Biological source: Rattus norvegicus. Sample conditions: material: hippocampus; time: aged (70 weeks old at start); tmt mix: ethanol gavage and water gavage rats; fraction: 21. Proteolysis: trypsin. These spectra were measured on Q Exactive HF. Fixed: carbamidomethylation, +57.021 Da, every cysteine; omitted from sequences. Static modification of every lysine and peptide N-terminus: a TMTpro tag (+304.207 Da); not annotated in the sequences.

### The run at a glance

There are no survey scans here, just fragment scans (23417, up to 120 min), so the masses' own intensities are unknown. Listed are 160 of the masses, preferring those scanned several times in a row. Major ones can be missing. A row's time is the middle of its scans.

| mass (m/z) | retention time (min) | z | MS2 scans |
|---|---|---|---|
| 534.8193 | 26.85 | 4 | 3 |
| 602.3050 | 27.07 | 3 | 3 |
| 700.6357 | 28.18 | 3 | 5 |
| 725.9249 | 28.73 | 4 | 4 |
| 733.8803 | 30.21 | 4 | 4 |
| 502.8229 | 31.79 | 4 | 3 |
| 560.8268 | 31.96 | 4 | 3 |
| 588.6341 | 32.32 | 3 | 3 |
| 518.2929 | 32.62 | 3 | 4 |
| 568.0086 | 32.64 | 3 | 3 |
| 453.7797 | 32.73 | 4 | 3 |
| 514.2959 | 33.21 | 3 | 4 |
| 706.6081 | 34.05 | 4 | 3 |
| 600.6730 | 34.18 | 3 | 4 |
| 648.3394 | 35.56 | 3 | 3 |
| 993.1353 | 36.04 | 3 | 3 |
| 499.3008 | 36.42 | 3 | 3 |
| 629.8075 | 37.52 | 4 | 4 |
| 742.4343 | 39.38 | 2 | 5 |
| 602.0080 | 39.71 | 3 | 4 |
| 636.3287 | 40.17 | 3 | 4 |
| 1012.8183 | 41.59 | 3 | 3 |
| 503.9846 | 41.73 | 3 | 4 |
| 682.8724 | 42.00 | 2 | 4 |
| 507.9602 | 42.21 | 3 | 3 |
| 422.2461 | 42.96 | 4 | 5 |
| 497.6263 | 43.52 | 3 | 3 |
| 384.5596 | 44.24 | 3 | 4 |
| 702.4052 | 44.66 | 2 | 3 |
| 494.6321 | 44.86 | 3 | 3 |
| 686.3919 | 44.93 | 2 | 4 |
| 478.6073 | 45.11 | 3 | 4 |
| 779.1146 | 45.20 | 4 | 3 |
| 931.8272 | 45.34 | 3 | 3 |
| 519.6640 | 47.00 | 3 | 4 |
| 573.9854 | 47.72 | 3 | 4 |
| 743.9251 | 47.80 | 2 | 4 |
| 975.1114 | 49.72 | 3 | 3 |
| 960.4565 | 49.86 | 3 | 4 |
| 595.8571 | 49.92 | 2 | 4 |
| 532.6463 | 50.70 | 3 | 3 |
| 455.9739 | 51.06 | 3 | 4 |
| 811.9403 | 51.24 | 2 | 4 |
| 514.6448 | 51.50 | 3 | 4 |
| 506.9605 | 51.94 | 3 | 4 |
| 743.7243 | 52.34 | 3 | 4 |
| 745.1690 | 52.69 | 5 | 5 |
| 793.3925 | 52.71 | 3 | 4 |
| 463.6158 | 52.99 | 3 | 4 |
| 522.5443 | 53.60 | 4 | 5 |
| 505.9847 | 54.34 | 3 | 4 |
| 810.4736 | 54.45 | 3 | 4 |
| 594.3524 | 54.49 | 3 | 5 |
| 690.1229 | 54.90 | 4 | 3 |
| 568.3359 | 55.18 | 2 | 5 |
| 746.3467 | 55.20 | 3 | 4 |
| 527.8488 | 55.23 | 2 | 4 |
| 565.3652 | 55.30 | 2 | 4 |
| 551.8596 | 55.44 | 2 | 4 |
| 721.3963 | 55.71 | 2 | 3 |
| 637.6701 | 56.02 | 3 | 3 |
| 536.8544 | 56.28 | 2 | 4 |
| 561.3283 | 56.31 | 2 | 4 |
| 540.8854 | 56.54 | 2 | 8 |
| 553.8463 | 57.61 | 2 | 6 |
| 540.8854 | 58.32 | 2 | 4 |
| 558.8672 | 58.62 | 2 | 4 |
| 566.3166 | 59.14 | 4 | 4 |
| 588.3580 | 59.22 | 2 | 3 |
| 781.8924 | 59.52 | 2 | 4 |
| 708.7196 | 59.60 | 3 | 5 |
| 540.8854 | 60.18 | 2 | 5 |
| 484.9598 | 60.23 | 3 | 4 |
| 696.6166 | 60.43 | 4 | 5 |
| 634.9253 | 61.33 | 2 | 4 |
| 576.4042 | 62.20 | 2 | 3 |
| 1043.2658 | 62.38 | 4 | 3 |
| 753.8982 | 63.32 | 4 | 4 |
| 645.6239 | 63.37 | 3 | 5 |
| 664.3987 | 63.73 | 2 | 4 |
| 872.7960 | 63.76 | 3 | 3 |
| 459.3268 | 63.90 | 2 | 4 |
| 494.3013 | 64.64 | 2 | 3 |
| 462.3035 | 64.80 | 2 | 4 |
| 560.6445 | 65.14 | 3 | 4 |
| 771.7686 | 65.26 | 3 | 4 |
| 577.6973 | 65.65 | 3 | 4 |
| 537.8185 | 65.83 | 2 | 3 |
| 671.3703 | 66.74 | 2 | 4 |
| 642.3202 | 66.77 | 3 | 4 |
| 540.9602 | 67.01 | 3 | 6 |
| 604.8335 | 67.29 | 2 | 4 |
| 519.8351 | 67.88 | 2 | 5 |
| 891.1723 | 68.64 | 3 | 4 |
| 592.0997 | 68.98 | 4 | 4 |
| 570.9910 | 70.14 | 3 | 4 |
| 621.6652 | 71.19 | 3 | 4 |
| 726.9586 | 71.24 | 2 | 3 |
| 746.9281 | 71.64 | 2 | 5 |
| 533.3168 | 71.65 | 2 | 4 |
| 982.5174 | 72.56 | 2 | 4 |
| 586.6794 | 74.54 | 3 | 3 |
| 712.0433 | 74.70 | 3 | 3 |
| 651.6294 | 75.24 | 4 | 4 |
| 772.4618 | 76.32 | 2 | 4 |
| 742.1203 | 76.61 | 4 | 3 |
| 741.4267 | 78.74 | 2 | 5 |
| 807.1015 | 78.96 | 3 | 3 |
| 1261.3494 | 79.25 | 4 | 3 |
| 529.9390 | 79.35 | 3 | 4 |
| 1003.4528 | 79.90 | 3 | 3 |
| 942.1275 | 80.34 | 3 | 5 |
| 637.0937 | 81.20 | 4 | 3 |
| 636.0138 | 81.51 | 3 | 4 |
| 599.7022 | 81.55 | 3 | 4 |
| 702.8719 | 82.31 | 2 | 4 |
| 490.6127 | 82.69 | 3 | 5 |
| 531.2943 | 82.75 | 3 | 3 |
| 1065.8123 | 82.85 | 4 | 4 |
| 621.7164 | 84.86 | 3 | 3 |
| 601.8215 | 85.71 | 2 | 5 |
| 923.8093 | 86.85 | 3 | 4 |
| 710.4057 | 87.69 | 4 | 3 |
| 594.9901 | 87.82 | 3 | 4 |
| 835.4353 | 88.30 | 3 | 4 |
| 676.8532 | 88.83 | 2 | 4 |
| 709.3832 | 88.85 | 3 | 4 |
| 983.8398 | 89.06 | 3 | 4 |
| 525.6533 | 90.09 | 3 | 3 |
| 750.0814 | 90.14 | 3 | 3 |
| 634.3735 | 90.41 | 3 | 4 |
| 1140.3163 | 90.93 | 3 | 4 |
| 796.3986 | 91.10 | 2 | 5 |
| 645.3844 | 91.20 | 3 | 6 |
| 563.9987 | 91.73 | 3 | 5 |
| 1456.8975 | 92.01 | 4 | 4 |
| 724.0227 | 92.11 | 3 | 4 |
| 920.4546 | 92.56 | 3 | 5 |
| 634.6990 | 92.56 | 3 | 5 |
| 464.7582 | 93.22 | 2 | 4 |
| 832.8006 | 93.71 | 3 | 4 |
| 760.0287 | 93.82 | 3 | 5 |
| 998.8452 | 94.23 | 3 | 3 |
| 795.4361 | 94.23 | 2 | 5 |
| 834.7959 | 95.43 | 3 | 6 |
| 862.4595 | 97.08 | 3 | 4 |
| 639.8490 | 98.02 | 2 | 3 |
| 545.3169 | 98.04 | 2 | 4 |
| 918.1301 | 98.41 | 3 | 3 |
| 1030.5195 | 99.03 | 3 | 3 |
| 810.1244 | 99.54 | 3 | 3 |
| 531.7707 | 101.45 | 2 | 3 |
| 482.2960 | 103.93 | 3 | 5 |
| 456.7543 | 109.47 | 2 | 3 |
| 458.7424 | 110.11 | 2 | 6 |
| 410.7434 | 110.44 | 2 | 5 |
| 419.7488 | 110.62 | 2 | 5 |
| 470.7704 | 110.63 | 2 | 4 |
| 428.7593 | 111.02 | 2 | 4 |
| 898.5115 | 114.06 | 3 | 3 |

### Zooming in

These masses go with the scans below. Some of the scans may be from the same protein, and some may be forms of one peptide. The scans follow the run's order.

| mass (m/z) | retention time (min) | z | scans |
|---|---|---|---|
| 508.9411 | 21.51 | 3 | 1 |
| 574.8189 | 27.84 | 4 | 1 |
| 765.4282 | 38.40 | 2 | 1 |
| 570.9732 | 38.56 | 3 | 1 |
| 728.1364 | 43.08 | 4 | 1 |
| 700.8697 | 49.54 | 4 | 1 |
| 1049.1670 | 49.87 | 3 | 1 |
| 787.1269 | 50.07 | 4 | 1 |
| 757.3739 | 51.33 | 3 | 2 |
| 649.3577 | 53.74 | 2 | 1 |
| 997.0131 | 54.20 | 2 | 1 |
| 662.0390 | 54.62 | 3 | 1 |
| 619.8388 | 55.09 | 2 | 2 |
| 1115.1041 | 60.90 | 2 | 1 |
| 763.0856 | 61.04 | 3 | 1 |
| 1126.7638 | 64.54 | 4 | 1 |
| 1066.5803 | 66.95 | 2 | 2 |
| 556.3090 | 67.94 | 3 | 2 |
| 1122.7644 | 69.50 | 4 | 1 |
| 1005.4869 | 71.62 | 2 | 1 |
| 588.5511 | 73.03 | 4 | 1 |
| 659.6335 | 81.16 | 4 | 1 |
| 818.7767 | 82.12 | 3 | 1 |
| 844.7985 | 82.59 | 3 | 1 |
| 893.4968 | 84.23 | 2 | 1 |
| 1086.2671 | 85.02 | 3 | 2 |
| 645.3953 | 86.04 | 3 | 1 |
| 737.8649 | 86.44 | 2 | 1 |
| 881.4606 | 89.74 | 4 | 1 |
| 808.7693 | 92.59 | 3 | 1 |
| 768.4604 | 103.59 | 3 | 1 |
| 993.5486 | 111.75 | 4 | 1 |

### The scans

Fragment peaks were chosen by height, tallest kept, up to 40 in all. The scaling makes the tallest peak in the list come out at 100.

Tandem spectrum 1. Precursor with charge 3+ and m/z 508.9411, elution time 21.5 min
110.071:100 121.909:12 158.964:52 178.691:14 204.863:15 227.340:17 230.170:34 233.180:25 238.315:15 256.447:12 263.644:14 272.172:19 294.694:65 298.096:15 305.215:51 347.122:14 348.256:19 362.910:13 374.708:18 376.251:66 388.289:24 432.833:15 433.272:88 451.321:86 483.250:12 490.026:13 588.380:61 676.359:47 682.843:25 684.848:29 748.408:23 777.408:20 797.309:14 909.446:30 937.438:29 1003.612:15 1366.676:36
Possible peptides:
  QQDTCHK (confidence 0.99)
Identified fragments:
110.071 100 immonium H
121.909 12 ?
158.964 52 ?
178.691 14 ?
204.863 15 ?
227.340 17 ?
230.170 34 ?
233.180 25 ?
238.315 15 ?
256.447 12 ?
263.644 14 ?
272.172 19 ?
294.694 65 y2(2+)
298.096 15 CH internal
305.215 51 tag ion
347.122 14 ?
348.256 19 ?
362.910 13 ?
374.708 18 y3(2+)
376.251 66 ?
388.289 24 ?
432.833 15 ?
433.272 88 b1
451.321 86 y1
483.250 12 ?
490.026 13 ?
588.380 61 y2
676.359 47 b3
682.843 25 ?
684.848 29 ?
748.408 23 y3
777.408 20 b4
797.309 14 ?
909.446 30 a5
937.438 29 b5
1003.612 15 ?
1366.676 36 ?

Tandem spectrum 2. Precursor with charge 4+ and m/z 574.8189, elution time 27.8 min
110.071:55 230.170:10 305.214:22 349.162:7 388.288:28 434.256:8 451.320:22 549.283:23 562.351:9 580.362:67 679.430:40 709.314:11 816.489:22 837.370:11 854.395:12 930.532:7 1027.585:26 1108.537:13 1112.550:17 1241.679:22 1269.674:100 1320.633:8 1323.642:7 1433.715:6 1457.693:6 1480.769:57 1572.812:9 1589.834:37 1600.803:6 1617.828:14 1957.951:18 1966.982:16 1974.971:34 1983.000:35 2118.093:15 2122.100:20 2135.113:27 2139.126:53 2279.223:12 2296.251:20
Possible peptides:
  EDCQKPNHVEK (confidence 0.99)
Identified fragments:
110.071 55 immonium H
230.170 10 ?
305.214 22 tag ion
349.162 7 PNH internal
388.288 28 ?
434.256 8 b1
451.320 22 y1
549.283 23 b2
562.351 9 y2-18
580.362 67 y2
679.430 40 y3
709.314 11 b3
816.489 22 y4
837.370 11 b4
854.395 12 ?
930.532 7 y5
1027.585 26 y6
1108.537 13 ?
1112.550 17 ?
1241.679 22 a5
1269.674 100 b5
1320.633 8 ?
1323.642 7 ?
1433.715 6 ?
1457.693 6 ?
1480.769 57 b7
1572.812 9 ?
1589.834 37 a8
1600.803 6 b8-17
1617.828 14 b8
1957.951 18 ?
1966.982 16 ?
1974.971 34 ?
1983.000 35 ?
2118.093 15 ?
2122.100 20 ?
2135.113 27 ?
2139.126 53 ?
2279.223 12 ?
2296.251 20 parent

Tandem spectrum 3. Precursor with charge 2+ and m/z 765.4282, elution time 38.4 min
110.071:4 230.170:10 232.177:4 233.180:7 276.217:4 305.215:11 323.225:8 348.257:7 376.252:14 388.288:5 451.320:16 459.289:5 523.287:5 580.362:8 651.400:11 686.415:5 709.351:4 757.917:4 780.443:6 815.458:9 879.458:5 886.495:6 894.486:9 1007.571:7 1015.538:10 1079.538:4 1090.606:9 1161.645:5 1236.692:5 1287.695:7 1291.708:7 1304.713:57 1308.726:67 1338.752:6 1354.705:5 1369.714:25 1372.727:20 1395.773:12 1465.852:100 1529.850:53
Possible peptides:
  AM(ox)LNEAEK (confidence 0.99)
Identified fragments:
110.071 4 ?
230.170 10 ?
232.177 4 ?
233.180 7 ?
276.217 4 ?
305.215 11 tag ion
323.225 8 ?
348.257 7 a1
376.252 14 b1
388.288 5 ?
451.320 16 y1
459.289 5 b2-64
523.287 5 b2
580.362 8 y2
651.400 11 y3
686.415 5 b4-64
709.351 4 ?
757.917 4 ?
780.443 6 y4
815.458 9 b5-64
879.458 5 b5
886.495 6 b6-64
894.486 9 y5
1007.571 7 y6
1015.538 10 b7-64
1079.538 4 b7
1090.606 9 y7-64
1161.645 5 ?
1236.692 5 ?
1287.695 7 ?
1291.708 7 ?
1304.713 57 ?
1308.726 67 ?
1338.752 6 ?
1354.705 5 ?
1369.714 25 ?
1372.727 20 ?
1395.773 12 ?
1465.852 100 ?
1529.850 53 parent

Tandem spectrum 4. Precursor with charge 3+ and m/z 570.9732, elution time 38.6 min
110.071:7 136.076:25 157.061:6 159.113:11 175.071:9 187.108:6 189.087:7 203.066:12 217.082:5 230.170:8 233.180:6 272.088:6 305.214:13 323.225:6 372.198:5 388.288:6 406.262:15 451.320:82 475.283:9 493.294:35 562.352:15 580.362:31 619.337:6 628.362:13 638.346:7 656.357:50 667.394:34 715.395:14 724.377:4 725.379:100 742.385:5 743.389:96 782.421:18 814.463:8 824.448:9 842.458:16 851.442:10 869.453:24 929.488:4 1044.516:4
Possible peptides:
  TSYSVSDSEK (confidence 0.99)
Identified fragments:
110.071 7 ?
136.076 25 immonium Y
157.061 6 ?
159.113 11 SV-28 internal
175.071 9 SD-28 internal
187.108 6 SV internal
189.087 7 SE-28 internal
203.066 12 SD internal
217.082 5 SE internal
230.170 8 ?
233.180 6 ?
272.088 6 ?
305.214 13 tag ion
323.225 6 ?
372.198 5 ?
388.288 6 ?
406.262 15 b1
451.320 82 y1
475.283 9 b2-18
493.294 35 b2
562.352 15 y2-18
580.362 31 y2
619.337 6 ?
628.362 13 a3
638.346 7 b3-18
656.357 50 b3
667.394 34 y3
715.395 14 a4
724.377 4 ?
725.379 100 b4-18
742.385 5 ?
743.389 96 b4
782.421 18 y4
814.463 8 a5
824.448 9 b5-18
842.458 16 b5
851.442 10 y5-18
869.453 24 y5
929.488 4 b6
1044.516 4 b7

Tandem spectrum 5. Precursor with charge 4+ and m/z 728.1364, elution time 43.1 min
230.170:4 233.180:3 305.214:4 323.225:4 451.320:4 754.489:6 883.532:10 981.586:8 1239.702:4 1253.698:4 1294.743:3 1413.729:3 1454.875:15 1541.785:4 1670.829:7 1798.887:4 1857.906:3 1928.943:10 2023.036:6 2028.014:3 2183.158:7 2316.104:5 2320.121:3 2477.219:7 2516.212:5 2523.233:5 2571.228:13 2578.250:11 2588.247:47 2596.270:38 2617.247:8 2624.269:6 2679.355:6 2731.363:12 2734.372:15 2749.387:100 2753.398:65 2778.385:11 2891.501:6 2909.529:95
Possible peptides:
  EKDASNCQEQLDEFRK (confidence 0.90)
Identified fragments:
230.170 4 ?
233.180 3 ?
305.214 4 tag ion
323.225 4 ?
451.320 4 y1
754.489 6 y3
883.532 10 y4
981.586 8 b3
1239.702 4 y7
1253.698 4 b6
1294.743 3 ?
1413.729 3 b7
1454.875 15 ?
1541.785 4 b8
1670.829 7 b9
1798.887 4 b10
1857.906 3 y12
1928.943 10 y13
2023.036 6 ?
2028.014 3 ?
2183.158 7 ?
2316.104 5 ?
2320.121 3 ?
2477.219 7 ?
2516.212 5 ?
2523.233 5 ?
2571.228 13 ?
2578.250 11 ?
2588.247 47 ?
2596.270 38 ?
2617.247 8 ?
2624.269 6 ?
2679.355 6 ?
2731.363 12 ?
2734.372 15 ?
2749.387 100 ?
2753.398 65 ?
2778.385 11 ?
2891.501 6 ?
2909.529 95 parent

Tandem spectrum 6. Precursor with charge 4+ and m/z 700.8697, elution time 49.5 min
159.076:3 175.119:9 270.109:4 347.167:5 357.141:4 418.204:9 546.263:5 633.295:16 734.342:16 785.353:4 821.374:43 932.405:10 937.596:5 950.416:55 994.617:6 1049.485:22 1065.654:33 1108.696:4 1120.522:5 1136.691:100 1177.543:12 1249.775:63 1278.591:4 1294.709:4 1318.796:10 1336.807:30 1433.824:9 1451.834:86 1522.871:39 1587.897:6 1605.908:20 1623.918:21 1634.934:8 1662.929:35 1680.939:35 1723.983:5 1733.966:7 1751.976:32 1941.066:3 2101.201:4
Possible peptides:
  KAEGAALSN(deam)ATGAVESTSQAGDR (confidence 0.99)
Identified fragments:
159.076 3 TG internal
175.119 9 y1
270.109 4 ?
347.167 5 y3
357.141 4 ?
418.204 9 y4
546.263 5 y5
633.295 16 y6
734.342 16 y7
785.353 4 ?
821.374 43 y8
932.405 10 y9-18
937.596 5 b3
950.416 55 y9
994.617 6 b4
1049.485 22 y10
1065.654 33 b5
1108.696 4 a6
1120.522 5 y11
1136.691 100 b6
1177.543 12 y12
1249.775 63 b7
1278.591 4 y13
1294.709 4 ?
1318.796 10 b8-18
1336.807 30 b8
1433.824 9 b9-18
1451.834 86 b9
1522.871 39 b10
1587.897 6 ?
1605.908 20 b11-18
1623.918 21 b11
1634.934 8 ?
1662.929 35 b12-18
1680.939 35 b12
1723.983 5 a13
1733.966 7 b13-18
1751.976 32 b13
1941.066 3 ?
2101.201 4 ?

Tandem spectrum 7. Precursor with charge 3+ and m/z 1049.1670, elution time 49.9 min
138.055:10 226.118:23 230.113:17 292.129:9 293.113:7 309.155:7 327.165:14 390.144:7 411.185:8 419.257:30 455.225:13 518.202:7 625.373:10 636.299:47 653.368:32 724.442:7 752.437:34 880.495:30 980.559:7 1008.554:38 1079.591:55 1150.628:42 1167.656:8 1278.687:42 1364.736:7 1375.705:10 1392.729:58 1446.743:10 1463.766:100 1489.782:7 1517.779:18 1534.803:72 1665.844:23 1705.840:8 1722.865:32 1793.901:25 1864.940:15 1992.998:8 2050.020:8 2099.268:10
Possible peptides:
  NPHVQQAAQNAAMGAAQGAM(ox)NQPQTQY (confidence 0.99)
Identified fragments:
138.055 10 ?
226.118 23 QP internal
230.113 17 QT internal
292.129 9 y2-18
293.113 7 y2-17
309.155 7 PQT-18 internal
327.165 14 PQT internal
390.144 7 M(ox)NQ internal
411.185 8 y3
419.257 30 b1
455.225 13 QPQT internal
518.202 7 ?
625.373 10 a3
636.299 47 y5
653.368 32 b3
724.442 7 a4
752.437 34 b4
880.495 30 b5
980.559 7 a6
1008.554 38 b6
1079.591 55 b7
1150.628 42 b8
1167.656 8 ?
1278.687 42 b9
1364.736 7 a10
1375.705 10 b10-17
1392.729 58 b10
1446.743 10 b11-17
1463.766 100 b11
1489.782 7 ?
1517.779 18 b12-17
1534.803 72 b12
1665.844 23 b13
1705.840 8 b14-17
1722.865 32 b14
1793.901 25 b15
1864.940 15 b16
1992.998 8 b17
2050.020 8 b18
2099.268 10 ?

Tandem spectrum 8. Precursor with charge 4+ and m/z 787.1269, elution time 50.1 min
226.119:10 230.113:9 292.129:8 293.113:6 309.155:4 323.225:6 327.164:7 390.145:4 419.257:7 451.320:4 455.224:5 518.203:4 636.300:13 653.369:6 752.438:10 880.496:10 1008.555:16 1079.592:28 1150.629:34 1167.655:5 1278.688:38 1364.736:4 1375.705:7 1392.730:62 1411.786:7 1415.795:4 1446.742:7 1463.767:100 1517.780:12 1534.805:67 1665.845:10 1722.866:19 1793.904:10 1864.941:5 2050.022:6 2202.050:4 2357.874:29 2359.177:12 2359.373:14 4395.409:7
The same neutral mass as scan 7, in a different charge state and at about the same time. Shared peaks include scan 7's b11, b12, b13, b14, b15, b16, b18 and y5.
Possible peptides:
  NPHVQQAAQNAAMGAAQGAM(ox)NQPQTQY (confidence 0.99)
Identified fragments:
226.119 10 QP internal
230.113 9 QT internal
292.129 8 y2-18
293.113 6 y2-17
309.155 4 PQT-18 internal
323.225 6 ?
327.164 7 PQT internal
390.145 4 M(ox)NQ internal
419.257 7 b1
451.320 4 ?
455.224 5 QPQT internal
518.203 4 ?
636.300 13 y5
653.369 6 b3
752.438 10 b4
880.496 10 b5
1008.555 16 b6
1079.592 28 b7
1150.629 34 b8
1167.655 5 ?
1278.688 38 b9
1364.736 4 a10
1375.705 7 b10-17
1392.730 62 b10
1411.786 7 ?
1415.795 4 ?
1446.742 7 b11-17
1463.767 100 b11
1517.780 12 b12-17
1534.805 67 b12
1665.845 10 b13
1722.866 19 b14
1793.904 10 b15
1864.941 5 b16
2050.022 6 b18
2202.050 4 ?
2357.874 29 ?
2359.177 12 ?
2359.373 14 ?
4395.409 7 ?

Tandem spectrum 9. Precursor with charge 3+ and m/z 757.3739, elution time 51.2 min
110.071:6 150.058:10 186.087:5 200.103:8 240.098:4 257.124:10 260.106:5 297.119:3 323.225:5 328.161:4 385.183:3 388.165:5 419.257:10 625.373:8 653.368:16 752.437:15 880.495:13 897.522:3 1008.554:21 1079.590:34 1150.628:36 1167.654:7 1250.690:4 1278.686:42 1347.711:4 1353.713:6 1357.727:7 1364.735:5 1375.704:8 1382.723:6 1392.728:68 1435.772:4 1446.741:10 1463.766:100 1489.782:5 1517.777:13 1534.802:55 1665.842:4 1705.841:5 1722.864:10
Against scan 8, this peptide measures about 875.38 Da lighter. The peaks in common include scan 8's b7, b8, b9, b10, b11, b12, b13 and b14.
Possible peptides:
  NPHVQQAAQNAAMGAAQGAM (confidence 0.99)
Identified fragments:
110.071 6 immonium H
150.058 10 y1
186.087 5 NA internal
200.103 8 QA internal
240.098 4 ?
257.124 10 QQ internal
260.106 5 y3-18
297.119 3 ?
323.225 5 ?
328.161 4 QQA internal
385.183 3 AAQN internal
388.165 5 y4-18
419.257 10 b1
625.373 8 a3
653.368 16 b3
752.437 15 b4
880.495 13 b5
897.522 3 ?
1008.554 21 b6
1079.590 34 b7
1150.628 36 b8
1167.654 7 ?
1250.690 4 a9
1278.686 42 b9
1347.711 4 ?
1353.713 6 ?
1357.727 7 ?
1364.735 5 a10
1375.704 8 b10-17
1382.723 6 ?
1392.728 68 b10
1435.772 4 a11
1446.741 10 b11-17
1463.766 100 b11
1489.782 5 ?
1517.777 13 b12-17
1534.802 55 b12
1665.842 4 b13
1705.841 5 b14-17
1722.864 10 b14

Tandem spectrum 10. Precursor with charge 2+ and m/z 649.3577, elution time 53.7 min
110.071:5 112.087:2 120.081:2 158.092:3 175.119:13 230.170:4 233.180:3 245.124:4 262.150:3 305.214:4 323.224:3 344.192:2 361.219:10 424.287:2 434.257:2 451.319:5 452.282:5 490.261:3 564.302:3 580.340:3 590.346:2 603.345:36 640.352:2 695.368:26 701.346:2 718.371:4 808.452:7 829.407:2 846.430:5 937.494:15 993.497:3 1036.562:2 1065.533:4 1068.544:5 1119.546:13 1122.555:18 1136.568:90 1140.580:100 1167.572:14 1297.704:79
Possible peptides:
  FQDIEVSR (confidence 0.99)
Identified fragments:
110.071 5 ?
112.087 2 immonium R-17
120.081 2 immonium F
158.092 3 y1-17
175.119 13 y1
230.170 4 ?
233.180 3 ?
245.124 4 y2-17
262.150 3 y2
305.214 4 tag ion
323.224 3 ?
344.192 2 y3-17
361.219 10 y3
424.287 2 a1
434.257 2 ?
451.319 5 ?
452.282 5 b1
490.261 3 y4
564.302 3 ?
580.340 3 b2
590.346 2 ?
603.345 36 y5
640.352 2 parent-18(2+)
695.368 26 b3
701.346 2 y6-17
718.371 4 y6
808.452 7 b4
829.407 2 y7-17
846.430 5 y7
937.494 15 b5
993.497 3 ?
1036.562 2 b6
1065.533 4 ?
1068.544 5 ?
1119.546 13 ?
1122.555 18 ?
1136.568 90 ?
1140.580 100 ?
1167.572 14 ?
1297.704 79 parent

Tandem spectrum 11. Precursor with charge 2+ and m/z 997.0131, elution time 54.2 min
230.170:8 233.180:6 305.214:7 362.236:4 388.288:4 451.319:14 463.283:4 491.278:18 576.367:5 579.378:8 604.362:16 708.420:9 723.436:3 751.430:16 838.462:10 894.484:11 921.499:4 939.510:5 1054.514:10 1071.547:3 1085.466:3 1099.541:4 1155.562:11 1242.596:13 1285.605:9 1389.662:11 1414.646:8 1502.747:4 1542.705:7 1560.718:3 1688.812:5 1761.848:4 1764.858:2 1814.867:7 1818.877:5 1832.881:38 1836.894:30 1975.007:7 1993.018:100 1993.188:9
Possible peptides:
  GEIFSTCGEEQK (confidence 0.99)
Identified fragments:
230.170 8 ?
233.180 6 ?
305.214 7 tag ion
362.236 4 b1
388.288 4 ?
451.319 14 y1
463.283 4 a2
491.278 18 b2
576.367 5 a3
579.378 8 y2
604.362 16 b3
708.420 9 y3
723.436 3 a4
751.430 16 b4
838.462 10 b5
894.484 11 y5
921.499 4 b6-18
939.510 5 b6
1054.514 10 y6
1071.547 3 a7
1085.466 3 ?
1099.541 4 b7
1155.562 11 y7
1242.596 13 y8
1285.605 9 b9
1389.662 11 y9
1414.646 8 b10
1502.747 4 y10
1542.705 7 b11
1560.718 3 ?
1688.812 5 ?
1761.848 4 ?
1764.858 2 ?
1814.867 7 ?
1818.877 5 ?
1832.881 38 ?
1836.894 30 ?
1975.007 7 ?
1993.018 100 parent
1993.188 9 ?

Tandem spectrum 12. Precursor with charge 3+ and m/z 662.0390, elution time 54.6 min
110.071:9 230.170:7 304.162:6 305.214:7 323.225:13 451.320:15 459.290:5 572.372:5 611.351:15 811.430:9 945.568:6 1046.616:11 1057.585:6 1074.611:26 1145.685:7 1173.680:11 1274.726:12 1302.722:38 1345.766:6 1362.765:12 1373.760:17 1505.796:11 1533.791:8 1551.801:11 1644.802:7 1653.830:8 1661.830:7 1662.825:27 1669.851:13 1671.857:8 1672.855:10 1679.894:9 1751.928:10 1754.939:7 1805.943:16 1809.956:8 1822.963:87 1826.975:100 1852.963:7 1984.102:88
Possible peptides:
  LRIEEEVEACK (confidence 0.99)
Identified fragments:
110.071 9 ?
230.170 7 ?
304.162 6 ?
305.214 7 tag ion
323.225 13 ?
451.320 15 y1
459.290 5 ?
572.372 5 ?
611.351 15 y2
811.430 9 y4
945.568 6 b5
1046.616 11 a6
1057.585 6 b6-17
1074.611 26 b6
1145.685 7 a7
1173.680 11 b7
1274.726 12 a8
1302.722 38 b8
1345.766 6 a9
1362.765 12 ?
1373.760 17 b9
1505.796 11 a10
1533.791 8 b10
1551.801 11 ?
1644.802 7 ?
1653.830 8 ?
1661.830 7 ?
1662.825 27 ?
1669.851 13 ?
1671.857 8 ?
1672.855 10 ?
1679.894 9 ?
1751.928 10 ?
1754.939 7 ?
1805.943 16 ?
1809.956 8 ?
1822.963 87 ?
1826.975 100 ?
1852.963 7 ?
1984.102 88 parent

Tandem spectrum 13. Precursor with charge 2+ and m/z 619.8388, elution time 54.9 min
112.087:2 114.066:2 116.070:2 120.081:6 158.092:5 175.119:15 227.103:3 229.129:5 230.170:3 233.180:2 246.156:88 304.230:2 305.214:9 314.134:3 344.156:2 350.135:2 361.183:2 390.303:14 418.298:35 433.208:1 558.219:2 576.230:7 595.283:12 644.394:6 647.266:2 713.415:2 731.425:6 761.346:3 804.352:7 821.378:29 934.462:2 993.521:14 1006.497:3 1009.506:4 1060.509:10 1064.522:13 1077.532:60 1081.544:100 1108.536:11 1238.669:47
Possible peptides:
  LPESFDAR (confidence 0.99)
Identified fragments:
112.087 2 immonium R-17
114.066 2 ?
116.070 2 ?
120.081 6 immonium F
158.092 5 y1-17
175.119 15 y1
227.103 3 PE internal
229.129 5 y2-17
230.170 3 ?
233.180 2 ?
246.156 88 y2
304.230 2 ?
305.214 9 tag ion
314.134 3 PES internal
344.156 2 y3-17
350.135 2 SFD internal
361.183 2 y3
390.303 14 a1
418.298 35 b1
433.208 1 ?
558.219 2 ?
576.230 7 PESFD internal
595.283 12 y5
644.394 6 b3
647.266 2 PESFDA internal
713.415 2 b4-18
731.425 6 b4
761.346 3 ?
804.352 7 y7-17
821.378 29 y7
934.462 2 ?
993.521 14 b6
1006.497 3 ?
1009.506 4 ?
1060.509 10 ?
1064.522 13 ?
1077.532 60 ?
1081.544 100 ?
1108.536 11 ?
1238.669 47 parent

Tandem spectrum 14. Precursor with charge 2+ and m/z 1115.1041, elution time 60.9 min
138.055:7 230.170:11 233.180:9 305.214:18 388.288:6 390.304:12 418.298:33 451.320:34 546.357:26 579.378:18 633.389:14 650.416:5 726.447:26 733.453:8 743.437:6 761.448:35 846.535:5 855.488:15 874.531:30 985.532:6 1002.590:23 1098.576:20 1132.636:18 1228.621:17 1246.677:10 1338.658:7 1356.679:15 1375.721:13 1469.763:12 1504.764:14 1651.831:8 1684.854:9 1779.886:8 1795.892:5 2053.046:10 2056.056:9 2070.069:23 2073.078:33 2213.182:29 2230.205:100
Possible peptides:
  LQSQLQENEEFQK (confidence 0.99)
Identified fragments:
138.055 7 ?
230.170 11 ?
233.180 9 ?
305.214 18 tag ion
388.288 6 ?
390.304 12 a1
418.298 33 b1
451.320 34 y1
546.357 26 b2
579.378 18 y2
633.389 14 b3
650.416 5 ?
726.447 26 y3
733.453 8 a4
743.437 6 b4-18
761.448 35 b4
846.535 5 a5
855.488 15 y4
874.531 30 b5
985.532 6 ?
1002.590 23 b6
1098.576 20 y6
1132.636 18 ?
1228.621 17 ?
1246.677 10 ?
1338.658 7 y8-17
1356.679 15 ?
1375.721 13 ?
1469.763 12 ?
1504.764 14 ?
1651.831 8 ?
1684.854 9 ?
1779.886 8 ?
1795.892 5 ?
2053.046 10 ?
2056.056 9 ?
2070.069 23 ?
2073.078 33 ?
2213.182 29 ?
2230.205 100 ?

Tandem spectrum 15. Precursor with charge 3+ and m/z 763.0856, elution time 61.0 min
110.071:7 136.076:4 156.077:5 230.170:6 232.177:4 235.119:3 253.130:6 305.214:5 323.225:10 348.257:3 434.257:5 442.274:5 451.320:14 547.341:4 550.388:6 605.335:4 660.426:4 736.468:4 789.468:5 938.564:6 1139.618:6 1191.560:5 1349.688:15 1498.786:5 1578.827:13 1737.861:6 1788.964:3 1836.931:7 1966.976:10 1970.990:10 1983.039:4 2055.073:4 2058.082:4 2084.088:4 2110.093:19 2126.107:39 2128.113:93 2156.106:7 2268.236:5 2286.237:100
Possible peptides:
  ELIESSRDDTTWVK (confidence 0.99)
Identified fragments:
110.071 7 ?
136.076 4 ?
156.077 5 ?
230.170 6 ?
232.177 4 ?
235.119 3 ?
253.130 6 ?
305.214 5 tag ion
323.225 10 ?
348.257 3 ?
434.257 5 b1
442.274 5 ?
451.320 14 y1
547.341 4 b2
550.388 6 y2
605.335 4 ?
660.426 4 b3
736.468 4 y3
789.468 5 b4
938.564 6 y5
1139.618 6 ?
1191.560 5 ?
1349.688 15 b9
1498.786 5 y10
1578.827 13 ?
1737.861 6 b12
1788.964 3 ?
1836.931 7 b13
1966.976 10 ?
1970.990 10 ?
1983.039 4 ?
2055.073 4 ?
2058.082 4 ?
2084.088 4 ?
2110.093 19 ?
2126.107 39 ?
2128.113 93 ?
2156.106 7 ?
2268.236 5 ?
2286.237 100 ?

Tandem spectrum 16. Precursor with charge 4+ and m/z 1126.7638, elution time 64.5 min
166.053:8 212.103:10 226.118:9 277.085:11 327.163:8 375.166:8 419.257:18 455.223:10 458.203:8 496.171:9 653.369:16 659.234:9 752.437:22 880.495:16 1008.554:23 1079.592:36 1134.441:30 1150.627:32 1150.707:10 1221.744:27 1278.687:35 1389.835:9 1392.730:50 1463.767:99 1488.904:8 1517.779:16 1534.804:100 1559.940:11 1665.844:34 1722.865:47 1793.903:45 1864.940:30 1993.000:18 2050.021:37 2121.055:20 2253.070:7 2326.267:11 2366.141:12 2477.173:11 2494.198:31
Against scan 7, the neutral mass is about 1358.55 Da heavier. Shared peaks include scan 7's b11, b12, b13, b14, b15, b16, b17 and b18.
Possible peptides:
  NPHVQQAAQNAAMGAAQGAMNQPQTQYSATPNYTYSNEM(ox) (confidence 0.99)
Identified fragments:
166.053 8 y1
212.103 10 PN internal
226.118 9 QP internal
277.085 11 y2-18
327.163 8 ?
375.166 8 PNY internal
419.257 18 b1
455.223 10 QPQT internal
458.203 8 ?
496.171 9 y4
653.369 16 b3
659.234 9 y5
752.437 22 b4
880.495 16 b5
1008.554 23 b6
1079.592 36 b7
1134.441 30 y9
1150.627 32 b8
1150.707 10 ?
1221.744 27 ?
1278.687 35 b9
1389.835 9 ?
1392.730 50 b10
1463.767 99 b11
1488.904 8 ?
1517.779 16 b12-17
1534.804 100 b12
1559.940 11 ?
1665.844 34 b13
1722.865 47 b14
1793.903 45 b15
1864.940 30 b16
1993.000 18 b17
2050.021 37 b18
2121.055 20 b19
2253.070 7 ?
2326.267 11 ?
2366.141 12 b21
2477.173 11 b22-17
2494.198 31 b22

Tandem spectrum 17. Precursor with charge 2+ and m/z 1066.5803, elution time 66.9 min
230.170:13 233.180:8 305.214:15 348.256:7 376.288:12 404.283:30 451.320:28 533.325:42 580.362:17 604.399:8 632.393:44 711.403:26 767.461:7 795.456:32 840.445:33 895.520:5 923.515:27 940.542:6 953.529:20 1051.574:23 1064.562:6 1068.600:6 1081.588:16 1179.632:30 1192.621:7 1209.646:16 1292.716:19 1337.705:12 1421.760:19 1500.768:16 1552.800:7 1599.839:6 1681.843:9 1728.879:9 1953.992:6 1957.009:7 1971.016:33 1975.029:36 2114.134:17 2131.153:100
Possible peptides:
  VEVYQQQIEMEK (confidence 0.99)
Identified fragments:
230.170 13 ?
233.180 8 ?
305.214 15 tag ion
348.256 7 ?
376.288 12 a1
404.283 30 b1
451.320 28 y1
533.325 42 b2
580.362 17 y2
604.399 8 a3
632.393 44 b3
711.403 26 y3
767.461 7 a4
795.456 32 b4
840.445 33 y4
895.520 5 a5
923.515 27 b5
940.542 6 ?
953.529 20 y5
1051.574 23 b6
1064.562 6 y6-17
1068.600 6 ?
1081.588 16 y6
1179.632 30 b7
1192.621 7 y7-17
1209.646 16 y7
1292.716 19 b8
1337.705 12 y8
1421.760 19 b9
1500.768 16 y9
1552.800 7 b10
1599.839 6 y10
1681.843 9 b11
1728.879 9 y11
1953.992 6 ?
1957.009 7 ?
1971.016 33 ?
1975.029 36 ?
2114.134 17 ?
2131.153 100 ?

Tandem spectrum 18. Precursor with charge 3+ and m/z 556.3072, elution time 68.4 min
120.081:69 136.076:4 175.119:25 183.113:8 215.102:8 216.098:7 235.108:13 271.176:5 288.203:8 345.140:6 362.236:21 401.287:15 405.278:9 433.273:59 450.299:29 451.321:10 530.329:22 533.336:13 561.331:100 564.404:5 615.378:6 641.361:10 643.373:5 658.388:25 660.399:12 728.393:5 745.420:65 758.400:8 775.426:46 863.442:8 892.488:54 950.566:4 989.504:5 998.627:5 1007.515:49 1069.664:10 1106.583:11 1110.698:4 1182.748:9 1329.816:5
Possible peptides:
  GAQVDFSQELIR (confidence 0.99)
Identified fragments:
120.081 69 immonium F
136.076 4 ?
175.119 25 y1
183.113 8 ?
215.102 8 VD internal
216.098 7 SQ internal
235.108 13 FS internal
271.176 5 y2-17
288.203 8 y2
345.140 6 SQE internal
362.236 21 b1
401.287 15 y3
405.278 9 a2
433.273 59 b2
450.299 29 ?
451.321 10 ?
530.329 22 y4
533.336 13 a3
561.331 100 b3
564.404 5 ?
615.378 6 ?
641.361 10 y5-17
643.373 5 b4-17
658.388 25 y5
660.399 12 b4
728.393 5 y6-17
745.420 65 y6
758.400 8 b5-17
775.426 46 b5
863.442 8 ?
892.488 54 y7
950.566 4 ?
989.504 5 y8-18
998.627 5 ?
1007.515 49 y8
1069.664 10 ?
1106.583 11 y9
1110.698 4 ?
1182.748 9 ?
1329.816 5 ?

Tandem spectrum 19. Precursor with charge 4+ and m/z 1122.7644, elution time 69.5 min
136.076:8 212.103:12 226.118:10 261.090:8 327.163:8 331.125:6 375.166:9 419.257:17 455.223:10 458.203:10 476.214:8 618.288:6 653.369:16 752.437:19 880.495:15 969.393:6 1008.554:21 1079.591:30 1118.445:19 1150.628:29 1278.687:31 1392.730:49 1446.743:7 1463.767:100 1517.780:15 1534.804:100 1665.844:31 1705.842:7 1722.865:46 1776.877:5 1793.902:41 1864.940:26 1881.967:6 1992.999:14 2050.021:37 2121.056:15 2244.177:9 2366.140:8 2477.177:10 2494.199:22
Compared with scan 16, this peptide measures about 16.00 Da lighter. The peaks in common include that scan's b14, b15, b16, b17, b18, b19, b21 and b22. Shifted by that mass: scan 16's y9 to 1118.445.
Possible peptides:
  NPHVQQAAQNAAMGAAQGAMNQPQTQYSATPNYTYSNEM (confidence 0.99)
Identified fragments:
136.076 8 immonium Y
212.103 12 PN internal
226.118 10 QP internal
261.090 8 y2-18
327.163 8 ?
331.125 6 SNE internal
375.166 9 PNY internal
419.257 17 b1
455.223 10 QPQT internal
458.203 10 ?
476.214 8 TPNY internal
618.288 6 PQTQY internal
653.369 16 b3
752.437 19 b4
880.495 15 b5
969.393 6 ?
1008.554 21 b6
1079.591 30 b7
1118.445 19 y9
1150.628 29 b8
1278.687 31 b9
1392.730 49 b10
1446.743 7 b11-17
1463.767 100 b11
1517.780 15 b12-17
1534.804 100 b12
1665.844 31 b13
1705.842 7 b14-17
1722.865 46 b14
1776.877 5 b15-17
1793.902 41 b15
1864.940 26 b16
1881.967 6 ?
1992.999 14 b17
2050.021 37 b18
2121.056 15 b19
2244.177 9 ?
2366.140 8 b21
2477.177 10 b22-17
2494.199 22 b22

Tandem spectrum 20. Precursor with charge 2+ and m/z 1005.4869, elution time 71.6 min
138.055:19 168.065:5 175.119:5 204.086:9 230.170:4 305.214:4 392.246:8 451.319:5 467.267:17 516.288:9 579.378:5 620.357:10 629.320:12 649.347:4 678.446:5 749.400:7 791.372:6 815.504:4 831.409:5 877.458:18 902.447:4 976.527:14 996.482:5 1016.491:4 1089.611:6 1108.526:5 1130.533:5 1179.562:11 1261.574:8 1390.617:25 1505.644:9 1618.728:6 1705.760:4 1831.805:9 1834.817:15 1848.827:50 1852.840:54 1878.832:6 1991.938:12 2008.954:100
Possible peptides:
  SIDEMNNAWENLNR (confidence 0.99)
Identified fragments:
138.055 19 ?
168.065 5 ?
175.119 5 y1
204.086 9 ?
230.170 4 ?
305.214 4 tag ion
392.246 8 b1
451.319 5 ?
467.267 17 ?
516.288 9 y4
579.378 5 ?
620.357 10 b3
629.320 12 ?
649.347 4 ?
678.446 5 ?
749.400 7 b4
791.372 6 ?
815.504 4 ?
831.409 5 y6
877.458 18 ?
902.447 4 y7
976.527 14 ?
996.482 5 parent-18(2+)
1016.491 4 y8
1089.611 6 ?
1108.526 5 b7
1130.533 5 y9
1179.562 11 b8
1261.574 8 y10
1390.617 25 y11
1505.644 9 y12
1618.728 6 y13
1705.760 4 ?
1831.805 9 ?
1834.817 15 ?
1848.827 50 ?
1852.840 54 ?
1878.832 6 ?
1991.938 12 ?
2008.954 100 ?

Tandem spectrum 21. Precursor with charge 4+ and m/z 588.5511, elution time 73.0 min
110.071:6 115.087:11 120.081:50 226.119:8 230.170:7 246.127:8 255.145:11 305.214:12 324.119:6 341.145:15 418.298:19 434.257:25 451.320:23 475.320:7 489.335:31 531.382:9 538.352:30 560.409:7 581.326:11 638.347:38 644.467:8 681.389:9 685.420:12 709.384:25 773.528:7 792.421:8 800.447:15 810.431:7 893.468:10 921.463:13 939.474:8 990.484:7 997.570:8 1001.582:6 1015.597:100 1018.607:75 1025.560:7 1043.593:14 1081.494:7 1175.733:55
Possible peptides:
  EFGATECINPQDFSK (confidence 0.99)
Identified fragments:
110.071 6 ?
115.087 11 ?
120.081 50 immonium F
226.119 8 ?
230.170 7 ?
246.127 8 ?
255.145 11 ?
305.214 12 tag ion
324.119 6 ?
341.145 15 PQD internal
418.298 19 ?
434.257 25 b1
451.320 23 y1
475.320 7 ?
489.335 31 ?
531.382 9 ?
538.352 30 y2
560.409 7 ?
581.326 11 b2
638.347 38 b3
644.467 8 ?
681.389 9 a4
685.420 12 y3
709.384 25 b4
773.528 7 ?
792.421 8 b5-18
800.447 15 y4
810.431 7 b5
893.468 10 ?
921.463 13 b6-18
939.474 8 b6
990.484 7 ?
997.570 8 ?
1001.582 6 ?
1015.597 100 ?
1018.607 75 ?
1025.560 7 y6
1043.593 14 ?
1081.494 7 b7-18
1175.733 55 ?

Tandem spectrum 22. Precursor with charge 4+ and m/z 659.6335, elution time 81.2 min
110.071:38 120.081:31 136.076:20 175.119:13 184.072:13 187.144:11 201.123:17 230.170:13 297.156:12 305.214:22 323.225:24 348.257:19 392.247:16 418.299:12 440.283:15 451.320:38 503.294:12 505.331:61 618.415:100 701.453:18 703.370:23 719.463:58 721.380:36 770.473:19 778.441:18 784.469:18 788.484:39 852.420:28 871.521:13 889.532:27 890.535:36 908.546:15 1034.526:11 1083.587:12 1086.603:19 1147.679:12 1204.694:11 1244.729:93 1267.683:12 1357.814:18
Possible peptides:
  GNGTSMISLIIPPKDQISR (confidence 0.90)
Identified fragments:
110.071 38 ?
120.081 31 ?
136.076 20 ?
175.119 13 y1
184.072 13 ?
187.144 11 ?
201.123 17 ?
230.170 13 ?
297.156 12 ?
305.214 22 tag ion
323.225 24 ?
348.257 19 ?
392.247 16 ?
418.299 12 ?
440.283 15 ?
451.320 38 ?
503.294 12 y4
505.331 61 ?
618.415 100 ?
701.453 18 ?
703.370 23 b5-18
719.463 58 ?
721.380 36 b5
770.473 19 ?
778.441 18 ?
784.469 18 ?
788.484 39 ?
852.420 28 b6
871.521 13 ?
889.532 27 ?
890.535 36 ?
908.546 15 ?
1034.526 11 b8-18
1083.587 12 ?
1086.603 19 ?
1147.679 12 y7
1204.694 11 ?
1244.729 93 y8
1267.683 12 ?
1357.814 18 y9

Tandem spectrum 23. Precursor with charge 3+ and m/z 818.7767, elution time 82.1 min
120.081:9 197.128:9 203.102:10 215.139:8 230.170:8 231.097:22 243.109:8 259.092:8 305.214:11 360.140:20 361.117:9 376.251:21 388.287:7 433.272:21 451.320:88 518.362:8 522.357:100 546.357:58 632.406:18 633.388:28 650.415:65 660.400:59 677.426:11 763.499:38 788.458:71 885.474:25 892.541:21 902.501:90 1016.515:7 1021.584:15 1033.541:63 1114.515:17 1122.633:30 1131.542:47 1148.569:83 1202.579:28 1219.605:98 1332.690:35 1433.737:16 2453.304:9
Possible peptides:
  AGLNQNMDAITEELQAK (confidence 0.99)
Identified fragments:
120.081 9 ?
197.128 9 IT-18 internal
203.102 10 TE-28 internal
215.139 8 IT internal
230.170 8 ?
231.097 22 TE internal
243.109 8 NQ internal
259.092 8 EE internal
305.214 11 tag ion
360.140 20 TEE internal
361.117 9 NMD internal
376.251 21 b1
388.287 7 ?
433.272 21 b2
451.320 88 y1
518.362 8 a3
522.357 100 y2
546.357 58 b3
632.406 18 y3-18
633.388 28 y3-17
650.415 65 y3
660.400 59 b4
677.426 11 ?
763.499 38 y4
788.458 71 b5
885.474 25 b6-17
892.541 21 y5
902.501 90 b6
1016.515 7 b7-17
1021.584 15 y6
1033.541 63 b7
1114.515 17 ?
1122.633 30 y7
1131.542 47 b8-17
1148.569 83 b8
1202.579 28 b9-17
1219.605 98 b9
1332.690 35 b10
1433.737 16 b11
2453.304 9 ?

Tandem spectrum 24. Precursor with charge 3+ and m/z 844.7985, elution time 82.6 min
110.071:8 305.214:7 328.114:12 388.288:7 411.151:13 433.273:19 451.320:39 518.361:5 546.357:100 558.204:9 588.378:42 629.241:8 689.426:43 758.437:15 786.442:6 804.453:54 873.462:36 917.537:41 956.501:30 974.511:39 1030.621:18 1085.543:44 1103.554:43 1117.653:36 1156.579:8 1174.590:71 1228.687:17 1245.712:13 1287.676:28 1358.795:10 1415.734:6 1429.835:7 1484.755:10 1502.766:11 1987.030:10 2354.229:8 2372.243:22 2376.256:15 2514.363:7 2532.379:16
Possible peptides:
  GALPDDTEALQSLIDTHK (confidence 0.99)
Identified fragments:
110.071 8 immonium H
305.214 7 tag ion
328.114 12 PDD internal
388.288 7 ?
411.151 13 ?
433.273 19 b2
451.320 39 y1
518.361 5 a3
546.357 100 b3
558.204 9 PDDTE internal
588.378 42 y2
629.241 8 PDDTEA internal
689.426 43 y3
758.437 15 b5
786.442 6 y4-18
804.453 54 y4
873.462 36 b6
917.537 41 y5
956.501 30 b7-18
974.511 39 b7
1030.621 18 y6
1085.543 44 b8-18
1103.554 43 b8
1117.653 36 y7
1156.579 8 b9-18
1174.590 71 b9
1228.687 17 y8-17
1245.712 13 y8
1287.676 28 b10
1358.795 10 y9
1415.734 6 b11
1429.835 7 y10
1484.755 10 b12-18
1502.766 11 b12
1987.030 10 y15
2354.229 8 ?
2372.243 22 ?
2376.256 15 ?
2514.363 7 ?
2532.379 16 parent

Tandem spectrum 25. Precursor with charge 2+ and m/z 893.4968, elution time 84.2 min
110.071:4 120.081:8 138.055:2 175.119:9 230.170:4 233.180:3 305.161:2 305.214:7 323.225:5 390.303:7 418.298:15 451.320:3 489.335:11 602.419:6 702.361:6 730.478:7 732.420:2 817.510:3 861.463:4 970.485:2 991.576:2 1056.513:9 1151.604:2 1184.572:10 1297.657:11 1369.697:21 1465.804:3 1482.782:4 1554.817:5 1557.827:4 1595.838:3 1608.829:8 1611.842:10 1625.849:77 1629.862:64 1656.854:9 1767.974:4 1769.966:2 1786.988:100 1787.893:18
Possible peptides:
  LALQSSSCLSLFR (confidence 0.99)
Identified fragments:
110.071 4 ?
120.081 8 immonium F
138.055 2 ?
175.119 9 y1
230.170 4 ?
233.180 3 ?
305.161 2 y2-17
305.214 7 tag ion
323.225 5 ?
390.303 7 a1
418.298 15 b1
451.320 3 ?
489.335 11 b2
602.419 6 b3
702.361 6 ?
730.478 7 b4
732.420 2 ?
817.510 3 b5
861.463 4 ?
970.485 2 ?
991.576 2 b7
1056.513 9 y9
1151.604 2 b8
1184.572 10 y10
1297.657 11 y11
1369.697 21 ?
1465.804 3 ?
1482.782 4 ?
1554.817 5 ?
1557.827 4 ?
1595.838 3 ?
1608.829 8 ?
1611.842 10 ?
1625.849 77 ?
1629.862 64 ?
1656.854 9 ?
1767.974 4 ?
1769.966 2 ?
1786.988 100 ?
1787.893 18 ?

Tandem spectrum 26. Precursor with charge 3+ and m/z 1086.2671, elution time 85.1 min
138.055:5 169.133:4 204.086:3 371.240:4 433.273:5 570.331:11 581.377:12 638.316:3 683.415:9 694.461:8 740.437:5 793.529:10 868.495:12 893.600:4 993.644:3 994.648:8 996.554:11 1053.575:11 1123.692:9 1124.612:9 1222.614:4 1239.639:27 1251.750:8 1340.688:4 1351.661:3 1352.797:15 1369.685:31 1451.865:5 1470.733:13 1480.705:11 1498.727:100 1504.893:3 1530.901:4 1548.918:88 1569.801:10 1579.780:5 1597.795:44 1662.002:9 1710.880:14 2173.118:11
Possible peptides:
  QHLGQQGADEEVIPVTQETVVLPIPVR (confidence 0.99)
Identified fragments:
138.055 5 ?
169.133 4 ?
204.086 3 ?
371.240 4 y3
433.273 5 b1
570.331 11 b2
581.377 12 y5
638.316 3 ?
683.415 9 b3
694.461 8 y6
740.437 5 b4
793.529 10 y7
868.495 12 b5
893.600 4 ?
993.644 3 y9
994.648 8 ?
996.554 11 b6
1053.575 11 b7
1123.692 9 ?
1124.612 9 b8
1222.614 4 b9-17
1239.639 27 b9
1251.750 8 ?
1340.688 4 ?
1351.661 3 b10-17
1352.797 15 ?
1369.685 31 ?
1451.865 5 ?
1470.733 13 ?
1480.705 11 b11-17
1498.727 100 ?
1504.893 3 ?
1530.901 4 y14-17
1548.918 88 ?
1569.801 10 ?
1579.780 5 ?
1597.795 44 ?
1662.002 9 ?
1710.880 14 ?
2173.118 11 ?

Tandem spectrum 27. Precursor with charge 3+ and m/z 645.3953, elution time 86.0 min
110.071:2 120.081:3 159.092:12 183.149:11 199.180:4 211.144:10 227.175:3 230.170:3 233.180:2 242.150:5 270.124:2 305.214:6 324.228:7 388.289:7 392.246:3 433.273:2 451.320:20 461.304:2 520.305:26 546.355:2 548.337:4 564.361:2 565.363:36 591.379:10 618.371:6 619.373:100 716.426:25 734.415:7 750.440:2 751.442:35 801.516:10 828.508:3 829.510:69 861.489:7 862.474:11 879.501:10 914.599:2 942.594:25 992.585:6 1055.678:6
Possible peptides:
  SQVPIILQWNK (confidence 0.99)
Identified fragments:
110.071 2 ?
120.081 3 ?
159.092 12 immonium W
183.149 11 PI-28 internal
199.180 4 II-28 internal
211.144 10 PI internal
227.175 3 II internal
230.170 3 ?
233.180 2 ?
242.150 5 LQ internal
270.124 2 ?
305.214 6 tag ion
324.228 7 PII internal
388.289 7 ?
392.246 3 b1
433.273 2 ?
451.320 20 y1
461.304 2 ?
520.305 26 b2
546.355 2 ?
548.337 4 y2-17
564.361 2 ?
565.363 36 y2
591.379 10 a3
618.371 6 ?
619.373 100 b3
716.426 25 b4
734.415 7 y3-17
750.440 2 ?
751.442 35 y3
801.516 10 a5
828.508 3 ?
829.510 69 b5
861.489 7 y4-18
862.474 11 y4-17
879.501 10 y4
914.599 2 a6
942.594 25 b6
992.585 6 y5
1055.678 6 b7

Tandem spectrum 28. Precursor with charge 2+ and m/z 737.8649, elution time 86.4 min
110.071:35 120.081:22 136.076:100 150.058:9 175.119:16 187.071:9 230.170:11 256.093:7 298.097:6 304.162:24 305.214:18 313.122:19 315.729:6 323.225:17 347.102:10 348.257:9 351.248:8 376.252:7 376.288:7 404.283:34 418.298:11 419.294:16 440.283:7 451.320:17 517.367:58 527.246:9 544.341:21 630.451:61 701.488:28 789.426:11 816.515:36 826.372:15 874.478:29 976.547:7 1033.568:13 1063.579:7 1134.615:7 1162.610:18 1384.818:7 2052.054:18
Possible peptides:
  VIIADCGEYM (confidence 0.99)
Identified fragments:
110.071 35 ?
120.081 22 ?
136.076 100 immonium Y
150.058 9 y1
175.119 16 ?
187.071 9 AD internal
230.170 11 ?
256.093 7 ?
298.097 6 ?
304.162 24 ?
305.214 18 tag ion
313.122 19 y2
315.729 6 ?
323.225 17 ?
347.102 10 ADC internal
348.257 9 ?
351.248 8 ?
376.252 7 ?
376.288 7 a1
404.283 34 b1
418.298 11 ?
419.294 16 ?
440.283 7 ?
451.320 17 ?
517.367 58 b2
527.246 9 ?
544.341 21 ?
630.451 61 b3
701.488 28 b4
789.426 11 ?
816.515 36 b5
826.372 15 ?
874.478 29 ?
976.547 7 b6
1033.568 13 b7
1063.579 7 ?
1134.615 7 a8
1162.610 18 b8
1384.818 7 ?
2052.054 18 ?

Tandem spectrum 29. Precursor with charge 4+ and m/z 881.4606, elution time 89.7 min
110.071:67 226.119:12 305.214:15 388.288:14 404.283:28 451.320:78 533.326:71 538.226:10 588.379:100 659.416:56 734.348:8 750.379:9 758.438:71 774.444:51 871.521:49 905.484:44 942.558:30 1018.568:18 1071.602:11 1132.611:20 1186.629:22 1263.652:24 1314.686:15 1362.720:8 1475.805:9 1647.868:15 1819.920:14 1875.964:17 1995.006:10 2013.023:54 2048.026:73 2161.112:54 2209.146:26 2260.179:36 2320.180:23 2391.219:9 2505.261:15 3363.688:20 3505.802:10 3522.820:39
Possible peptides:
  VEPQLAEDQPVHGDLDLVMNLMDAHK (confidence 0.99)
Identified fragments:
110.071 67 immonium H
226.119 12 PQ internal
305.214 15 tag ion
388.288 14 ?
404.283 28 b1
451.320 78 y1
533.326 71 b2
538.226 10 ?
588.379 100 y2
659.416 56 y3
734.348 8 ?
750.379 9 ?
758.438 71 b4
774.444 51 y4
871.521 49 b5
905.484 44 y5
942.558 30 b6
1018.568 18 y6
1071.602 11 b7
1132.611 20 y7
1186.629 22 b8
1263.652 24 y8
1314.686 15 b9
1362.720 8 y9
1475.805 9 y10
1647.868 15 b12
1819.920 14 b14
1875.964 17 y14
1995.006 10 y15-18
2013.023 54 y15
2048.026 73 b16
2161.112 54 b17
2209.146 26 y17
2260.179 36 b18
2320.180 23 y18-17
2391.219 9 b19
2505.261 15 b20
3363.688 20 ?
3505.802 10 ?
3522.820 39 parent

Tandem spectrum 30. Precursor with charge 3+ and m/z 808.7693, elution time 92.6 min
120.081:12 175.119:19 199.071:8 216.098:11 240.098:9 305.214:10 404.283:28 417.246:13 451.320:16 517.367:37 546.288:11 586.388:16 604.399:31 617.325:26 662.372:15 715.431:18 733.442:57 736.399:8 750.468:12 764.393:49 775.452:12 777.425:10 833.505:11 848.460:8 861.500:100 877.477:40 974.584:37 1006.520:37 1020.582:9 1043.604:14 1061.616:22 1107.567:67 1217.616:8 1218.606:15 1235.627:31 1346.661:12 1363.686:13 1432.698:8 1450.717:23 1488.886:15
Possible peptides:
  VLSEQLSQQTELFAEIER (confidence 0.99)
Identified fragments:
120.081 12 immonium F
175.119 19 y1
199.071 8 ?
216.098 11 SQ internal
240.098 9 ?
305.214 10 tag ion
404.283 28 b1
417.246 13 y3
451.320 16 ?
517.367 37 b2
546.288 11 y4
586.388 16 b3-18
604.399 31 b3
617.325 26 y5
662.372 15 ?
715.431 18 b4-18
733.442 57 b4
736.399 8 ?
750.468 12 ?
764.393 49 y6
775.452 12 ?
777.425 10 ?
833.505 11 a5
848.460 8 ?
861.500 100 b5
877.477 40 y7
974.584 37 b6
1006.520 37 y8
1020.582 9 ?
1043.604 14 b7-18
1061.616 22 b7
1107.567 67 y9
1217.616 8 y10-18
1218.606 15 y10-17
1235.627 31 y10
1346.661 12 y11-17
1363.686 13 y11
1432.698 8 y12-18
1450.717 23 y12
1488.886 15 ?

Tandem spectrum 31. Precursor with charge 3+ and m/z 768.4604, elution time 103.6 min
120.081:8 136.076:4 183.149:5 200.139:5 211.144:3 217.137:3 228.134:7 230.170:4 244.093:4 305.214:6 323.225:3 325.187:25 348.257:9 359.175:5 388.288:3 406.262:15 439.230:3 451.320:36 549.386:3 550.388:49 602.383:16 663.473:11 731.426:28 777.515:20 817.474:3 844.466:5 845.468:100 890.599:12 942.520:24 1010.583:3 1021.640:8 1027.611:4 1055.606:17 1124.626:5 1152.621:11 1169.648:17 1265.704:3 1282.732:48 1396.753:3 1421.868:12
Possible peptides:
  TPVENPLNIMLNIVK (confidence 0.99)
Identified fragments:
120.081 8 ?
136.076 4 ?
183.149 5 PL-28 internal
200.139 5 LN-28 internal
211.144 3 PL internal
217.137 3 ?
228.134 7 LN internal
230.170 4 ?
244.093 4 EN internal
305.214 6 tag ion
323.225 3 ?
325.187 25 NPL internal
348.257 9 ?
359.175 5 NIM internal
388.288 3 ?
406.262 15 b1
439.230 3 NPLN internal
451.320 36 y1
549.386 3 ?
550.388 49 y2
602.383 16 b3
663.473 11 y3
731.426 28 b4
777.515 20 y4
817.474 3 a5
844.466 5 ?
845.468 100 b5
890.599 12 y5
942.520 24 b6
1010.583 3 ?
1021.640 8 y6
1027.611 4 a7
1055.606 17 b7
1124.626 5 ?
1152.621 11 b8-17
1169.648 17 b8
1265.704 3 b9-17
1282.732 48 b9
1396.753 3 b10-17
1421.868 12 ?

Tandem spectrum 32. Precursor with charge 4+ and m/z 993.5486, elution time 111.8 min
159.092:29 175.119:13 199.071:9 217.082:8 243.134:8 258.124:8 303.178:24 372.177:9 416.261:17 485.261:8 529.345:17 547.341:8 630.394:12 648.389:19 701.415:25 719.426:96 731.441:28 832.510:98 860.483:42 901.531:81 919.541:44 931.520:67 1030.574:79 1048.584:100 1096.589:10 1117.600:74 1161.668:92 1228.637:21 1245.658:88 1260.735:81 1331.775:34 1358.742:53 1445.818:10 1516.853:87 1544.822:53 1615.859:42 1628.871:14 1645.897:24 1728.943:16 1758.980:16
Possible peptides:
  LETALSELVANAELLEELLAWIQWAETTLIQR (confidence 0.99)
Identified fragments:
159.092 29 immonium W
175.119 13 y1
199.071 9 SE-18 internal
217.082 8 SE internal
243.134 8 EL internal
258.124 8 AW internal
303.178 24 y2
372.177 9 LEE internal
416.261 17 y3
485.261 8 ELLE internal
529.345 17 y4
547.341 8 b2
630.394 12 y5
648.389 19 b3
701.415 25 b4-18
719.426 96 b4
731.441 28 y6
832.510 98 b5
860.483 42 y7
901.531 81 b6-18
919.541 44 b6
931.520 67 y8
1030.574 79 b7-18
1048.584 100 b7
1096.589 10 ?
1117.600 74 y9
1161.668 92 b8
1228.637 21 y10-17
1245.658 88 y10
1260.735 81 b9
1331.775 34 b10
1358.742 53 y11
1445.818 10 b11
1516.853 87 b12
1544.822 53 y12
1615.859 42 y13
1628.871 14 b13-17
1645.897 24 b13
1728.943 16 y14
1758.980 16 b14

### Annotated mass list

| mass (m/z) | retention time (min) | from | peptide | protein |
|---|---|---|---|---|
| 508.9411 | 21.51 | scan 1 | QQDTCHK | Macf1 |
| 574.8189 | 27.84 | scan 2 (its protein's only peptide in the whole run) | EDCQKPNHVEK | Stn1 (rests on one peptide) |
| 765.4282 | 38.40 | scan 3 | AM(ox)LNEAEK | Macf1 |
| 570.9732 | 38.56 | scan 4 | TSYSVSDSEK | Ctsb |
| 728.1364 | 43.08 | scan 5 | EKDASNCQEQLDEFRK | Macf1 |
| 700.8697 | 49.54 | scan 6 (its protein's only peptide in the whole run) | KAEGAALSN(deam)ATGAVESTSQAGDR | Pacsin1 (rests on one peptide) |
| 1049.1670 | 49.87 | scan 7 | NPHVQQAAQNAAMGAAQGAM(ox)NQPQTQY | Scamp5 |
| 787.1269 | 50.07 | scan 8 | NPHVQQAAQNAAMGAAQGAM(ox)NQPQTQY | Scamp5 |
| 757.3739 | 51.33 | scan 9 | NPHVQQAAQNAAMGAAQGAM | Scamp5 |
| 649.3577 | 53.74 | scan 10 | FQDIEVSR | Lgi2 |
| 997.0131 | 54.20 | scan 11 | GEIFSTCGEEQK | Macf1 |
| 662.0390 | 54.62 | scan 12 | LRIEEEVEACK | Macf1 |
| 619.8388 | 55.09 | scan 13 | LPESFDAR | Ctsb |
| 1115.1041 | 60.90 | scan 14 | LQSQLQENEEFQK | Macf1 |
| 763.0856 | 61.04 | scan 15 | ELIESSRDDTTWVK | Macf1 |
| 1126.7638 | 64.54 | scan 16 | NPHVQQAAQNAAMGAAQGAMNQPQTQYSATPNYTYSNEM(ox) | a variant or close relative of Scamp5 |
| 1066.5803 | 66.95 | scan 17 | VEVYQQQIEMEK | Macf1 |
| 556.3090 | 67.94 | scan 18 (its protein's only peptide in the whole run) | GAQVDFSQELIR | Isca2 (rests on one peptide) |
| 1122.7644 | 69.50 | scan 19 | NPHVQQAAQNAAMGAAQGAMNQPQTQYSATPNYTYSNEM | a variant or close relative of Scamp5 |
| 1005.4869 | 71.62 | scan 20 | SIDEMNNAWENLNR | Macf1 |
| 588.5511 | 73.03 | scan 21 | EFGATECINPQDFSK | Adh5 |
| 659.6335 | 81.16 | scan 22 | GNGTSMISLIIPPKDQISR | Etf1 |
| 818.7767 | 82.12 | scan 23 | AGLNQNMDAITEELQAK | Macf1 |
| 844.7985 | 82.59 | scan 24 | GALPDDTEALQSLIDTHK | Macf1 |
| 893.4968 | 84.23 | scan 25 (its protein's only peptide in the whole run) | LALQSSSCLSLFR | Nckap1 (rests on one peptide) |
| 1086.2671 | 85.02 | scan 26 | QHLGQQGADEEVIPVTQETVVLPIPVR | RIKEN cDNA D430041D05 gene like (A0A8I6GJS5) |
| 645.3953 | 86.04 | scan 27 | SQVPIILQWNK | Lgi2 |
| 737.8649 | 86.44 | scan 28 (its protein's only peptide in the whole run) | VIIADCGEYM | Ppie (rests on one peptide) |
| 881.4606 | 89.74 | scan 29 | VEPQLAEDQPVHGDLDLVMNLMDAHK | Macf1 |
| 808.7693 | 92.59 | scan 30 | VLSEQLSQQTELFAEIER | Macf1 |
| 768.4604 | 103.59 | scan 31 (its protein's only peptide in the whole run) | TPVENPLNIMLNIVK | Pcf11 (rests on one peptide) |
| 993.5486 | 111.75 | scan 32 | LETALSELVANAELLEELLAWIQWAETTLIQR | Macf1 |

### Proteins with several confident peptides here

- Scans 1, 3, 5, 11, 12, 14, 15, 17, 20, 23, 24, 29, 30 and 32: 14 peptides of Microtubule-actin cross-linking factor 1 (Macf1, D3ZHV2). These scans cover residues 1016-1026, 1311-1328, 1548-1554, 2252-2267, 2767-2779, 2885-2892, 2923-2939, 3778-3789, 4128-4141, 4203-4214, 4722-4747, 4769-4782, 4838-4855 and 4915-4946 of its 5430 residues.
- Scans 4 and 13: 2 peptides of Cathepsin B (Ctsb, P00787). These scans cover residues 80-87 and 228-237 of its 339 residues.
- Scans 7, 8, 9, 16 and 19: 3 peptides of Secretory carrier-associated membrane protein 5 (Scamp5, Q9JKE3) or of its close relatives.
- Scans 10 and 27: 2 peptides of Leucine-rich repeat LGI family, member 2 (Lgi2, B5DF14). These scans cover residues 312-319 and 390-400 of its 542 residues.